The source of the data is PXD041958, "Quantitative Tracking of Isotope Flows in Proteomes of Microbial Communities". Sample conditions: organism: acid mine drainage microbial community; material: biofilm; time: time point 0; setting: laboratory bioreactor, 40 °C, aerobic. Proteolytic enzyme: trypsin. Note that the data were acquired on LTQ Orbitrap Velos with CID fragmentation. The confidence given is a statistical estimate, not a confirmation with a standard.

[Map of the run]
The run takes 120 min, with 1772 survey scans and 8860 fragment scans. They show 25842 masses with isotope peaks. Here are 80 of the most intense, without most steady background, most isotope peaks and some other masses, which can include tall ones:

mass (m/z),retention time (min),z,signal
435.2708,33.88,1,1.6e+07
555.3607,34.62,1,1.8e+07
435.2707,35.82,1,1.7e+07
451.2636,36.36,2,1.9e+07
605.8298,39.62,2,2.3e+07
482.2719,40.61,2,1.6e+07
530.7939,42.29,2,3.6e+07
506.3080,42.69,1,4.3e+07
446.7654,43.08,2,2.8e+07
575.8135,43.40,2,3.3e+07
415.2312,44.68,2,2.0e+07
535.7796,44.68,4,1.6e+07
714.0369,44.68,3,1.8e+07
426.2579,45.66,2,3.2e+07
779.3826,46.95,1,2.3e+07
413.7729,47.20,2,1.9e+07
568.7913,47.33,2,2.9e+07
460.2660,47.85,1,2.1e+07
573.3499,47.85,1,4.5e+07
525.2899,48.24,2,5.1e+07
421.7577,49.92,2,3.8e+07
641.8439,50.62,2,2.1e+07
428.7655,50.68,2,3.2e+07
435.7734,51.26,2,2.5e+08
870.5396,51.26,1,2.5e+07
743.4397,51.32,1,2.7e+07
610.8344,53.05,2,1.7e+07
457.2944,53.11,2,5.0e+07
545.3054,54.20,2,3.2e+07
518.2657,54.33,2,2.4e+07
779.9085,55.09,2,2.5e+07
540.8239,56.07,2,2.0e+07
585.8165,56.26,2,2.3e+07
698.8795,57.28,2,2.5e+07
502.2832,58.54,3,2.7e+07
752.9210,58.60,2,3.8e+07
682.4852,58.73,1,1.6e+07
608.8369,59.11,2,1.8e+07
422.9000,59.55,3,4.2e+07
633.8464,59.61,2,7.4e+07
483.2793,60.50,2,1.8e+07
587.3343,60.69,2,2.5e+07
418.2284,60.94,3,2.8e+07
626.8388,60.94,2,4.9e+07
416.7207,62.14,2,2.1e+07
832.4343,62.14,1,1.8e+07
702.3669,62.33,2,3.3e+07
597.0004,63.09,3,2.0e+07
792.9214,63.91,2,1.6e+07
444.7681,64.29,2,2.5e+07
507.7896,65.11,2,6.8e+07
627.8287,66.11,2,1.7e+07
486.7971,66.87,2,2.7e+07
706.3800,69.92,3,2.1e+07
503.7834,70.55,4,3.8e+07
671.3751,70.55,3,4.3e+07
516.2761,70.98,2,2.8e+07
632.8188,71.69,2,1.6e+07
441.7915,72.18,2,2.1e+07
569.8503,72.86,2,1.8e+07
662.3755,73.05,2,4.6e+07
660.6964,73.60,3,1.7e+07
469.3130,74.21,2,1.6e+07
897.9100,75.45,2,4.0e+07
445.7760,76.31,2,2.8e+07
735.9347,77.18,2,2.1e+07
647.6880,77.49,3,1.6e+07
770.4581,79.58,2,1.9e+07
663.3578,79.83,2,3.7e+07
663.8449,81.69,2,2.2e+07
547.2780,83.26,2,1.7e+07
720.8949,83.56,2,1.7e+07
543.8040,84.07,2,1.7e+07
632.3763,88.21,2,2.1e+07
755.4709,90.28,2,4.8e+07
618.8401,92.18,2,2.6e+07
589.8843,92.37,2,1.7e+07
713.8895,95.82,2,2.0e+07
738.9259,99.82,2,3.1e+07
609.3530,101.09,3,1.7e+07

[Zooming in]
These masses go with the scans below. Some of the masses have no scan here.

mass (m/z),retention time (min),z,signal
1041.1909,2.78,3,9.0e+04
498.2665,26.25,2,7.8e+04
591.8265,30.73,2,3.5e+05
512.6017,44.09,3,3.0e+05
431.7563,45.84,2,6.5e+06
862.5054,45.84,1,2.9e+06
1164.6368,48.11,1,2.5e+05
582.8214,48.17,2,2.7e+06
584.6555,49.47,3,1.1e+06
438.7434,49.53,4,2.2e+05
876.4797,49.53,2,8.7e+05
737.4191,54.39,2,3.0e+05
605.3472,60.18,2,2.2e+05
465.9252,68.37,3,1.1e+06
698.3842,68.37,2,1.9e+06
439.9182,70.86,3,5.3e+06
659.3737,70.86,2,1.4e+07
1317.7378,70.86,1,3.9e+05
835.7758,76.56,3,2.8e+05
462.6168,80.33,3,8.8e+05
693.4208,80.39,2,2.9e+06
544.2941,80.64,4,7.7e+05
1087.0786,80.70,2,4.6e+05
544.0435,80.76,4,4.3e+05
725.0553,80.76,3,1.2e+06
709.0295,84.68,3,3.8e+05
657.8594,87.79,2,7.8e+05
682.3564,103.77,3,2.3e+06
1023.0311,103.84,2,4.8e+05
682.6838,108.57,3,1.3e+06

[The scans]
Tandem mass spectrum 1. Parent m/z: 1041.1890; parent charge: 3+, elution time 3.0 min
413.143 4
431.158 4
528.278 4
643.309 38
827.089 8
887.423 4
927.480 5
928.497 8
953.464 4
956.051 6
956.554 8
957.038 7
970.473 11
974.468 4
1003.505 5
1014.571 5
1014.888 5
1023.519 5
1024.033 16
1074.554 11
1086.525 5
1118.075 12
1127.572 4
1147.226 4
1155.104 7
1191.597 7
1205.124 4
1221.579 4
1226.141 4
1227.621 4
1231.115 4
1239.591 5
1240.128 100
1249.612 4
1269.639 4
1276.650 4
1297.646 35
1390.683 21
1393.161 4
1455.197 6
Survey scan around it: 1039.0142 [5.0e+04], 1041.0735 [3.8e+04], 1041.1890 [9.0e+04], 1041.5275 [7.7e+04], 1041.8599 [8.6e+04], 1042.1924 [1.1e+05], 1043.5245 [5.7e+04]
Ions assigned: 1024.033 is y18++, 1074.554 is y19++, 1118.075 is y20++, 1191.597 is y21++, 1240.128 is y22++, 1297.646 is y23++, 1390.683 is y24++, 1455.197 is y25++, 970.473 is y25+++, 528.278 is b4, 643.309 is b5, 887.423 is b7, 974.468 is b8, 1231.115 is y22-H2O++, 413.143 is int EWD-H2O, 431.158 is int EWD
Candidate peptides:
1. LVEWDPFSTPIITEVEGVCNFKDVIDR | 90%

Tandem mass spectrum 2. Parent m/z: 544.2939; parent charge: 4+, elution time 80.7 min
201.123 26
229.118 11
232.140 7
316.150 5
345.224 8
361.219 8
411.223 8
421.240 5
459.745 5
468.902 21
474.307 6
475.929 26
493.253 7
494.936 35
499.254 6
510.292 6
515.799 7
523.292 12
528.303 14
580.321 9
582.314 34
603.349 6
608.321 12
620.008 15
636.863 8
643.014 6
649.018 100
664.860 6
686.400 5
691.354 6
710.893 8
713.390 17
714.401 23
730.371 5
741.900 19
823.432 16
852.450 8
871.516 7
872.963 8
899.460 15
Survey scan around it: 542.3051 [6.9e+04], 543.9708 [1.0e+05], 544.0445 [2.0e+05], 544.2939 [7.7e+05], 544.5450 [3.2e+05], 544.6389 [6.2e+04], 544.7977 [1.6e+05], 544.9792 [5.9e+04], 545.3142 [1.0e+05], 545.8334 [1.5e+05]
Ions assigned: 608.321 is y10++, 664.860 is y11++, 713.390 is y12++, 475.929 is y12+++, 741.900 is y13++, 494.936 is y13+++, 823.432 is y14++, 872.963 is y15++, 582.314 is y15+++, 620.008 is y16+++, 649.018 is y17+++, 229.118 is b2, 316.150 is b3, 528.303 is b5, 411.223 is b4-H2O, 510.292 is b5-H2O, 730.371 is b7-H2O, 201.123 is a2
Candidate peptides:
1. DLSLVYGPLDSHPYKVELK at M+1 | 90%

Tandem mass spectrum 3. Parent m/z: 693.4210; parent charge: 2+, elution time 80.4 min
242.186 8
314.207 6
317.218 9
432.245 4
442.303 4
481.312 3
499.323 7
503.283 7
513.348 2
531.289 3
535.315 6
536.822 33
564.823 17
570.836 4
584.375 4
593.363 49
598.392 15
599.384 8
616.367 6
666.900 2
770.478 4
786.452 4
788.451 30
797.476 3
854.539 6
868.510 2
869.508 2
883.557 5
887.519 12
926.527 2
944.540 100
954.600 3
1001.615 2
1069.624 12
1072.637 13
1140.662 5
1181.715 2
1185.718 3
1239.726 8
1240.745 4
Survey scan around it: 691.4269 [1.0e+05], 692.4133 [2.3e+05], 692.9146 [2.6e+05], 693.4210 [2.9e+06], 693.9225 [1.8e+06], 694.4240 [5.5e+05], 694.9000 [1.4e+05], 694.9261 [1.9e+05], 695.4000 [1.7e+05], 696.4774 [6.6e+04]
Ions assigned: 317.218 is y3, 432.245 is y4, 503.283 is y5, 616.367 is y6, 788.451 is y8, 887.519 is y9, 944.540 is y10, 1072.637 is y11, 536.822 is y11++, 1185.718 is y12, 593.363 is y12++, 314.207 is b3, 442.303 is b4, 499.323 is b5, 598.392 is b6, 770.478 is b8, 883.557 is b9, 954.600 is b10, 1069.624 is b11, 535.315 is b11++, 1140.662 is b12, 570.836 is b12++, 1239.726 is b13, 869.508 is y9-H2O, 926.527 is y10-H2O, 481.312 is b5-H2O, 242.186 is int LK
Candidate peptides:
1. SILKGVTALADAVK | 99%

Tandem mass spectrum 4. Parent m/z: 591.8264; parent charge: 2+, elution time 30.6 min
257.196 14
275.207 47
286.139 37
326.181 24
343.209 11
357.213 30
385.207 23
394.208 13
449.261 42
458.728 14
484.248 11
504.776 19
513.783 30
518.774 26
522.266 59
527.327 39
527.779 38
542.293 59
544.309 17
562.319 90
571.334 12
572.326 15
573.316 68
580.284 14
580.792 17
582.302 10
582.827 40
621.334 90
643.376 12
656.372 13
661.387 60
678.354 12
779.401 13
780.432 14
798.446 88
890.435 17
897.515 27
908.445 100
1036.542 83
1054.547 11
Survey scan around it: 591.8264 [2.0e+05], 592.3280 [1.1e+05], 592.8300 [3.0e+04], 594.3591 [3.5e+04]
Ions assigned: 275.207 is y2, 562.319 is y5, 661.387 is y6, 798.446 is y7, 897.515 is y8, 449.261 is y8++, 513.783 is y9++, 542.293 is y10++, 286.139 is b3, 385.207 is b4, 522.266 is b5, 621.334 is b6, 678.354 is b7, 779.401 is b8, 908.445 is b9, 1036.542 is b10, 518.774 is b10++, 257.196 is y2-H2O, 544.309 is y5-H2O, 643.376 is y6-H2O, 780.432 is y7-H2O, 504.776 is y9-H2O++, 890.435 is b9-H2O, 357.213 is a4, 582.827 is p-H2O++
Candidate peptides:
1. VGQ[Deamidated]VHVGTEKK | 99%

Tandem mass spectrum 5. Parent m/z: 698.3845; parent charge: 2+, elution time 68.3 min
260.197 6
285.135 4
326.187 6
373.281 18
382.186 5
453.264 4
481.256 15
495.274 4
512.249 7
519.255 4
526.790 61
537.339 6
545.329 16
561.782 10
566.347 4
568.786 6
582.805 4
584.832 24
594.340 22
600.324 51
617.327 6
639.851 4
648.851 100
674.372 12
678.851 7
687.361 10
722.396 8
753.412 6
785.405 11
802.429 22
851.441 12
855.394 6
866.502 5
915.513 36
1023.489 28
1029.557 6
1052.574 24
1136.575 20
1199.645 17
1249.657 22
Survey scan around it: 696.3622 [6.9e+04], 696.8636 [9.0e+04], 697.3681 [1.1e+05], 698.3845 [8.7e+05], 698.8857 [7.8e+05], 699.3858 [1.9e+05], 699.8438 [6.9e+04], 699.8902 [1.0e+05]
Ions assigned: 260.197 is y2, 373.281 is y3, 545.329 is y5, 674.372 is y6, 802.429 is y7, 915.513 is y8, 1052.574 is y9, 526.790 is y9++, 1199.645 is y10, 600.324 is y10++, 648.851 is y11++, 481.256 is b4, 594.340 is b5, 722.396 is b6, 851.441 is b7, 1023.489 is b9, 512.249 is b9++, 1136.575 is b10, 568.786 is b10++, 1249.657 is b11, 785.405 is y7-NH3, 639.851 is y11-H2O++, 326.187 is b3-H2O, 453.264 is a4, 566.347 is a5, 285.135 is int FH, 382.186 is int PFH, 495.274 is int PFHL
Candidate peptides:
1. VPFHLQEGDIIK | 99%

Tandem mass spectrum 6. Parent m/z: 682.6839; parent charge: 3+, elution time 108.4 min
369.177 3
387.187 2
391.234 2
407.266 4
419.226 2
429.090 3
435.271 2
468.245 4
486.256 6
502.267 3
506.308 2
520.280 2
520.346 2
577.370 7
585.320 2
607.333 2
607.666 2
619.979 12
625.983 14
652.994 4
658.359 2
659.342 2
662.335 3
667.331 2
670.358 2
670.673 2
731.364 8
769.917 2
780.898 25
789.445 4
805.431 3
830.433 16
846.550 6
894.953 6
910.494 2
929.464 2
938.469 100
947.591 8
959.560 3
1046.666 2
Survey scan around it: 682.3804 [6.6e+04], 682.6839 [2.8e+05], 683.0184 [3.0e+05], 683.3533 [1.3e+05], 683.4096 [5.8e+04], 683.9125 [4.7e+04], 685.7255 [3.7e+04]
Ions assigned: 731.364 is y13++, 780.898 is y14++, 830.433 is y15++, 894.953 is y16++, 938.469 is y17++, 625.983 is y17+++, 387.187 is b4, 486.256 is b5, 585.320 is b6, 929.464 is y17-H2O++, 369.177 is b4-H2O, 468.245 is b5-H2O
Candidate peptides:
1. AVSEVVDQ[Deamidated]VFSTITDHVAK | 80%
2. something else | 20%

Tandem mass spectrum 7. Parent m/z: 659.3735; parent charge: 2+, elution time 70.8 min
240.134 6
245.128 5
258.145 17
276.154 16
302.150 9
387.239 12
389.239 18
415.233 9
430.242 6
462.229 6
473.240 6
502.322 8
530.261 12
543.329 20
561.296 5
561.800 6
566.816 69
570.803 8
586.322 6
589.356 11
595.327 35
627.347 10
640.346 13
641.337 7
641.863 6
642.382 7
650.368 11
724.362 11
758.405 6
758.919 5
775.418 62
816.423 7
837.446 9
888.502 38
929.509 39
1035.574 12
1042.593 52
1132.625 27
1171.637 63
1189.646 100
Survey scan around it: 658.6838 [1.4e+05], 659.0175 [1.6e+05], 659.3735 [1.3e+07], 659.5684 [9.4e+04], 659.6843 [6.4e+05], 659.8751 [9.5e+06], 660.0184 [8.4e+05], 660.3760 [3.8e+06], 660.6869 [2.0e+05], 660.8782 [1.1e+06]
Ions assigned: 276.154 is y2, 389.239 is y3, 502.322 is y4, 589.356 is y5, 775.418 is y7, 888.502 is y8, 1035.574 is y9, 1132.625 is y10, 566.816 is y10++, 1189.646 is y11, 595.327 is y11++, 430.242 is b4, 543.329 is b5, 816.423 is b8, 929.509 is b9, 1042.593 is b10, 1171.637 is b11, 586.322 is b11++, 258.145 is y2-H2O, 642.382 is y6-H2O, 640.346 is b6-H2O, 650.368 is p-H2O++, 245.128 is int PF, 302.150 is int GPF, 415.233 is int GPFI, 473.240 is int PFID
Candidate peptides:
1. KGPFIDASLLEK | 99%

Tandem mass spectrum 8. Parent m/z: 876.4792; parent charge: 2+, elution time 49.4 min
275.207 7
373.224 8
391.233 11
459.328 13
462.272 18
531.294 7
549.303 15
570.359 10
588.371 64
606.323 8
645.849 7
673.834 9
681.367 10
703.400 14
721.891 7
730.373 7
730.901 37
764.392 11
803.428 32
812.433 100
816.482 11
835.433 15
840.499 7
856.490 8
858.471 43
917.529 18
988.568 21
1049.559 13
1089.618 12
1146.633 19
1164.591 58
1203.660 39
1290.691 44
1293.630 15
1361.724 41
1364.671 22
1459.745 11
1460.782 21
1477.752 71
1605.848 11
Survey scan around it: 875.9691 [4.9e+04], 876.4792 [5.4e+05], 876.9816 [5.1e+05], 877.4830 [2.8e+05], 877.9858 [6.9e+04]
Ions assigned: 275.207 is y2, 459.328 is y4, 588.371 is y5, 703.400 is y6, 816.482 is y7, 917.529 is y8, 988.568 is y9, 1089.618 is y10, 1146.633 is y11, 1203.660 is y12, 1290.691 is y13, 645.849 is y13++, 1361.724 is y14, 681.367 is y14++, 1460.782 is y15, 730.901 is y15++, 812.433 is y16++, 391.233 is b3, 462.272 is b4, 549.303 is b5, 606.323 is b6, 764.392 is b8, 835.433 is b9, 1049.559 is b11, 1164.591 is b12, 1293.630 is b13, 1364.671 is b14, 1477.752 is b15, 1605.848 is b16, 803.428 is b16++, 570.359 is y5-H2O, 721.891 is y15-H2O++, 373.224 is b3-H2O, 531.294 is b5-H2O, 673.834 is b14-H2O++, 1459.745 is b15-H2O, 730.373 is b15-H2O++
Candidate peptides:
1. KYVASGGTATLDEAIKK | 99%

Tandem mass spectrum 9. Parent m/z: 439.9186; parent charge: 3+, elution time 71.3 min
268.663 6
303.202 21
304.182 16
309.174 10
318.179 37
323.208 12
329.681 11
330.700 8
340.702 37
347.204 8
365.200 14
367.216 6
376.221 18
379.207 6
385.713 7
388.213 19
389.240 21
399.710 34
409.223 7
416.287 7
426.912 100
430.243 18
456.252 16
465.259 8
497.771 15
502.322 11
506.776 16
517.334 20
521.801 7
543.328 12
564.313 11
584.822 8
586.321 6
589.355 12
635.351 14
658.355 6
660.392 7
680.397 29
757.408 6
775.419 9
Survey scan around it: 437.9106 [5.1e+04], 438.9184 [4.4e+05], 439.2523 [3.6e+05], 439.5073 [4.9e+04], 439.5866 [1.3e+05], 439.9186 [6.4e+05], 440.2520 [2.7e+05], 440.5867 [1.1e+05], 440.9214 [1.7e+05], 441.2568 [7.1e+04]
The same neutral mass as scan 7, in a different charge state. Recurring here: scan 7's b4, b5, b11++, y3, y4, y5 and y7.
Ions assigned: 389.240 is y3, 502.322 is y4, 589.355 is y5, 660.392 is y6, 330.700 is y6++, 775.419 is y7, 388.213 is y7++, 430.243 is b4, 543.328 is b5, 658.355 is b6, 329.681 is b6++, 365.200 is b7++, 465.259 is b9++, 521.801 is b10++, 586.321 is b11++, 757.408 is y7-H2O, 379.207 is y7-H2O++, 399.710 is b8-H2O++, 456.252 is b9-H2O++
Candidate peptides:
1. KGPFIDASLLEK | 99%

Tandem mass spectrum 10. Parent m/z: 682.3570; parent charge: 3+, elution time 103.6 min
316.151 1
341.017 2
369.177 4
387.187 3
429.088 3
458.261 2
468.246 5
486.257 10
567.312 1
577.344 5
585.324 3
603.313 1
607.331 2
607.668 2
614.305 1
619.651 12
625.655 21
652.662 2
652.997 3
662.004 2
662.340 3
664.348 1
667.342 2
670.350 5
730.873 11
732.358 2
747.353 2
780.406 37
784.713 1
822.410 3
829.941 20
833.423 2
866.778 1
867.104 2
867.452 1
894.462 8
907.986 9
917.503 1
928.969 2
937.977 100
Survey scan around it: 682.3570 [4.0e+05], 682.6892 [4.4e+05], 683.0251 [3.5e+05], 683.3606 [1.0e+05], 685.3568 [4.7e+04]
Ions assigned: 670.350 is y6, 730.873 is y13++, 780.406 is y14++, 829.941 is y15++, 894.462 is y16++, 937.977 is y17++, 625.655 is y17+++, 387.187 is b4, 486.257 is b5, 585.324 is b6, 867.452 is y8-NH3, 664.348 is y12-H2O++, 928.969 is y17-H2O++, 369.177 is b4-H2O, 468.246 is b5-H2O, 567.312 is b6-H2O, 458.261 is a5, 316.151 is int VSE
Candidate peptides:
1. AVSEVVDQVFSTITDHVAK | 90%

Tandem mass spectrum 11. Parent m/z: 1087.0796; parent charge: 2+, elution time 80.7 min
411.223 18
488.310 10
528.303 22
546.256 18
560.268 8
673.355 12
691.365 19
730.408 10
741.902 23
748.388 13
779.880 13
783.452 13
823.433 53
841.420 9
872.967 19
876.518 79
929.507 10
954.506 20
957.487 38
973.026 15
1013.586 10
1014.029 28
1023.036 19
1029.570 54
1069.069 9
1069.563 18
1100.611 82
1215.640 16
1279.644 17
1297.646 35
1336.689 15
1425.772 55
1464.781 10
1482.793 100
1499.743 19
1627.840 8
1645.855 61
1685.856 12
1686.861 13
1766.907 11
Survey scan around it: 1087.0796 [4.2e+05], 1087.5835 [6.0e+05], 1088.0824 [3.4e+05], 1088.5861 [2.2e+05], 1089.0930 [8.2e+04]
Ions assigned: 488.310 is y4, 876.518 is y7, 1013.586 is y8, 1100.611 is y9, 1215.640 is y10, 1425.772 is y12, 1482.793 is y13, 741.902 is y13++, 1645.855 is y14, 823.433 is y14++, 872.967 is y15++, 929.507 is y16++, 973.026 is y17++, 1029.570 is y18++, 528.303 is b5, 691.365 is b6, 748.388 is b7, 1297.646 is b12, 1685.856 is b15, 957.487 is b17++, 1014.029 is b18++, 1464.781 is y13-H2O, 1627.840 is y14-H2O, 411.223 is b4-H2O, 673.355 is b6-H2O, 1279.644 is b12-H2O, 1766.907 is b16-H2O, 1686.861 is b15 isotope
Candidate peptides:
1. DLSLVYGPLDSHPYKVELK | 99%

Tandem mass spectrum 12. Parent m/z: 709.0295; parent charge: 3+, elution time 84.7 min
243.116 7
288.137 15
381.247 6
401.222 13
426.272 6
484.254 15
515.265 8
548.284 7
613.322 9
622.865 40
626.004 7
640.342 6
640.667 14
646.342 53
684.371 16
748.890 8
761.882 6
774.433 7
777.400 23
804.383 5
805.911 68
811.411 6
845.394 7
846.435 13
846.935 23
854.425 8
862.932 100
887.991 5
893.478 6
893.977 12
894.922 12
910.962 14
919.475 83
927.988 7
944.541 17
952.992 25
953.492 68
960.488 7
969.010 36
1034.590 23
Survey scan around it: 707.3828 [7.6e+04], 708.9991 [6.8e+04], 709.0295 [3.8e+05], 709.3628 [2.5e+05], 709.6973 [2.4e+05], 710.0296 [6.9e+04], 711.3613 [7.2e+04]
Ions assigned: 484.254 is y8++, 684.371 is y12++, 748.890 is y13++, 777.400 is y14++, 805.911 is y15++, 862.932 is y16++, 919.475 is y17++, 613.322 is y17+++, 969.010 is y18++, 646.342 is y18+++, 288.137 is b3, 401.222 is b4, 515.265 is b5, 854.425 is y16-NH3++, 910.962 is y17-NH3++, 960.488 is y18-NH3++
Candidate peptides:
1. GMVINGGESTLVPFFGSEKR | 90%

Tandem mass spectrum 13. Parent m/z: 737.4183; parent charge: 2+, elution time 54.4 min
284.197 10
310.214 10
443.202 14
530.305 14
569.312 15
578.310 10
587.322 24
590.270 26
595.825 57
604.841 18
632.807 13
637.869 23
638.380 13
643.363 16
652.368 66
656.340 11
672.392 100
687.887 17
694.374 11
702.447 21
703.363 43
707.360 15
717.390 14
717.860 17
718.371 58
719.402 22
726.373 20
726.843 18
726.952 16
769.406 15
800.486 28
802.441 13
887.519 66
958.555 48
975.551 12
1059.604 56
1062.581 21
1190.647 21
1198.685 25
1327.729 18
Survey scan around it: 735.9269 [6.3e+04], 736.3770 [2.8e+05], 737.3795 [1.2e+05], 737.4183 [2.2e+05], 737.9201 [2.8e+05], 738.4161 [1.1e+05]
Ions assigned: 672.392 is y6, 800.486 is y7, 887.519 is y8, 958.555 is y9, 1059.604 is y10, 530.305 is y10++, 1190.647 is y11, 595.825 is y11++, 652.368 is y12++, 687.887 is y13++, 284.197 is b3, 587.322 is b6, 802.441 is b8, 1198.685 is b12, 1327.729 is b13, 643.363 is y12-H2O++, 569.312 is b6-H2O, 656.340 is b7-H2O
Candidate peptides:
1. VAIMTASKPSLVEK | 99%

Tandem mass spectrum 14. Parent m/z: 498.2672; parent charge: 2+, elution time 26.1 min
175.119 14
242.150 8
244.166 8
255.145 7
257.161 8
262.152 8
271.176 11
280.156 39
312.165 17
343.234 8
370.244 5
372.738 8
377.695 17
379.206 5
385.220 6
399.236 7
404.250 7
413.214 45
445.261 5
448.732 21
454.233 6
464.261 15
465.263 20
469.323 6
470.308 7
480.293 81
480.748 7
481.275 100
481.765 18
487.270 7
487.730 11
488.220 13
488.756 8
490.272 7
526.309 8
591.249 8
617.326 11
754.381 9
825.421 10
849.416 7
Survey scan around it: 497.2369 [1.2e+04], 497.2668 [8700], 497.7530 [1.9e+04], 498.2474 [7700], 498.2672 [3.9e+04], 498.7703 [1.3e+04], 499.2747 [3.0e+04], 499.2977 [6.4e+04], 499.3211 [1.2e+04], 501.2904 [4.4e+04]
Ions assigned: 617.326 is y6, 754.381 is y7, 377.695 is y7++, 825.421 is y8, 413.214 is y8++, 448.732 is y9++, 242.150 is b3, 379.206 is b4, 849.416 is b9
Candidate peptides:
1. VAAHNIAGDK | 99%

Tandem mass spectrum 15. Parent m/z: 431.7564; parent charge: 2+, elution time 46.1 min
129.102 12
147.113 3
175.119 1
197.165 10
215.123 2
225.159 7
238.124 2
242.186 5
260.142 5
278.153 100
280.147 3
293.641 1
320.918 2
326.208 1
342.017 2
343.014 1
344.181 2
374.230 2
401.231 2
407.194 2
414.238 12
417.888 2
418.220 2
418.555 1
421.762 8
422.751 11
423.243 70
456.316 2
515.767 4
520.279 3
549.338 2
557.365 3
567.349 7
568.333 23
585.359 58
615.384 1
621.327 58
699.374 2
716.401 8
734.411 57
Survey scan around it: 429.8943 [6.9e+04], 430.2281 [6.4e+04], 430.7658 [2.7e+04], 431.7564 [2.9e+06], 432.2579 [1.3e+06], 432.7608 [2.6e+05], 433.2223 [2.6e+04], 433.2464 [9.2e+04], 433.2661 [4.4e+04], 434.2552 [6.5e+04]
Ions assigned: 147.113 is y1, 278.153 is y2, 407.194 is y3, 520.279 is y4, 621.327 is y5, 734.411 is y6, 242.186 is b2, 456.316 is b4, 585.359 is b5, 716.401 is b6, 129.102 is y1-H2O, 260.142 is y2-H2O, 225.159 is b2-NH3, 326.208 is b3-NH3, 567.349 is b5-H2O, 568.333 is b5-NH3, 699.374 is b6-NH3, 557.365 is a5, 422.751 is p-H2O++, 423.243 is p-NH3++, 344.181 is int TIE
Candidate peptides:
1. KITIEMK | 99%

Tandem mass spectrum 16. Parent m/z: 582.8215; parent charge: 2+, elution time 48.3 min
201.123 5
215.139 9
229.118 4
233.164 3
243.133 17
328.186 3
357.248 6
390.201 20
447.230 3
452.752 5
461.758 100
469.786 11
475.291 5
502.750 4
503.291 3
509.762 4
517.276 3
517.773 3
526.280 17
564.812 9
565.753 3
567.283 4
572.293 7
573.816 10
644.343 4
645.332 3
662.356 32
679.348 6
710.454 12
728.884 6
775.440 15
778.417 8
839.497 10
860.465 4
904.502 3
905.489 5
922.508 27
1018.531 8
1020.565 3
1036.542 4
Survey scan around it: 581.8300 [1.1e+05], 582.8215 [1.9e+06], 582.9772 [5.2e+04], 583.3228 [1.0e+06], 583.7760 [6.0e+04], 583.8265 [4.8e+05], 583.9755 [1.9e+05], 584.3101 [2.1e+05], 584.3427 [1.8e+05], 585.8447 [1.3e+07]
Ions assigned: 662.356 is y6, 775.440 is y7, 922.508 is y8, 461.758 is y8++, 526.280 is y9++, 243.133 is b2, 390.201 is b3, 860.465 is b7, 1018.531 is b9, 644.343 is y6-H2O, 645.332 is y6-NH3, 904.502 is y8-H2O, 905.489 is y8-NH3, 452.752 is y8-H2O++, 517.276 is y9-H2O++, 215.139 is a2, 573.816 is p-H2O++, 201.123 is int IS, 517.773 is y9-H2O++ isotope
Candidate peptides:
1. IEFISNRGTK | 99%

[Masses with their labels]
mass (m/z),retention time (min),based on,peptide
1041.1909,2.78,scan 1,LVEWDPFSTPIITEVEGVCNFKDVIDR
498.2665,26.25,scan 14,VAAHNIAGDK
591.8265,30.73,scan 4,VGQ[Deamidated]VHVGTEKK
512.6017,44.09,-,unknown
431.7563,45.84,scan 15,KITIEMK
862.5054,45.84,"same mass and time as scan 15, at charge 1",KITIEMK
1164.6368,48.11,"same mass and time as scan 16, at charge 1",IEFISNRGTK
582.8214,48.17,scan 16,IEFISNRGTK
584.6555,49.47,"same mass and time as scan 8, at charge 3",KYVASGGTATLDEAIKK
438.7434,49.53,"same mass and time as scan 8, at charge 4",KYVASGGTATLDEAIKK
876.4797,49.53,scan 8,KYVASGGTATLDEAIKK
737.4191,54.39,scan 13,VAIMTASKPSLVEK
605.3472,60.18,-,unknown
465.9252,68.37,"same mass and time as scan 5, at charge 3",VPFHLQEGDIIK
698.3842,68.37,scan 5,VPFHLQEGDIIK
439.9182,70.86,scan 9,KGPFIDASLLEK
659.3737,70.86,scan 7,KGPFIDASLLEK
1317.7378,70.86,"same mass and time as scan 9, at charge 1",KGPFIDASLLEK
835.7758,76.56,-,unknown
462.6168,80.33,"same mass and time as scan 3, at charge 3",SILKGVTALADAVK
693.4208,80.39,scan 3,SILKGVTALADAVK
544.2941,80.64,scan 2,DLSLVYGPLDSHPYKVELK at M+1
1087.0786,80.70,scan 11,DLSLVYGPLDSHPYKVELK
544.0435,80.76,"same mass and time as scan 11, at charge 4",DLSLVYGPLDSHPYKVELK
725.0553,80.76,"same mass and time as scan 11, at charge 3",DLSLVYGPLDSHPYKVELK
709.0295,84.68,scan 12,GMVINGGESTLVPFFGSEKR
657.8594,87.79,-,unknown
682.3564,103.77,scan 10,AVSEVVDQVFSTITDHVAK
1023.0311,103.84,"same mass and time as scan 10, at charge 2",AVSEVVDQVFSTITDHVAK
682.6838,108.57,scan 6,AVSEVVDQ[Deamidated]VFSTITDHVAK (uncertain)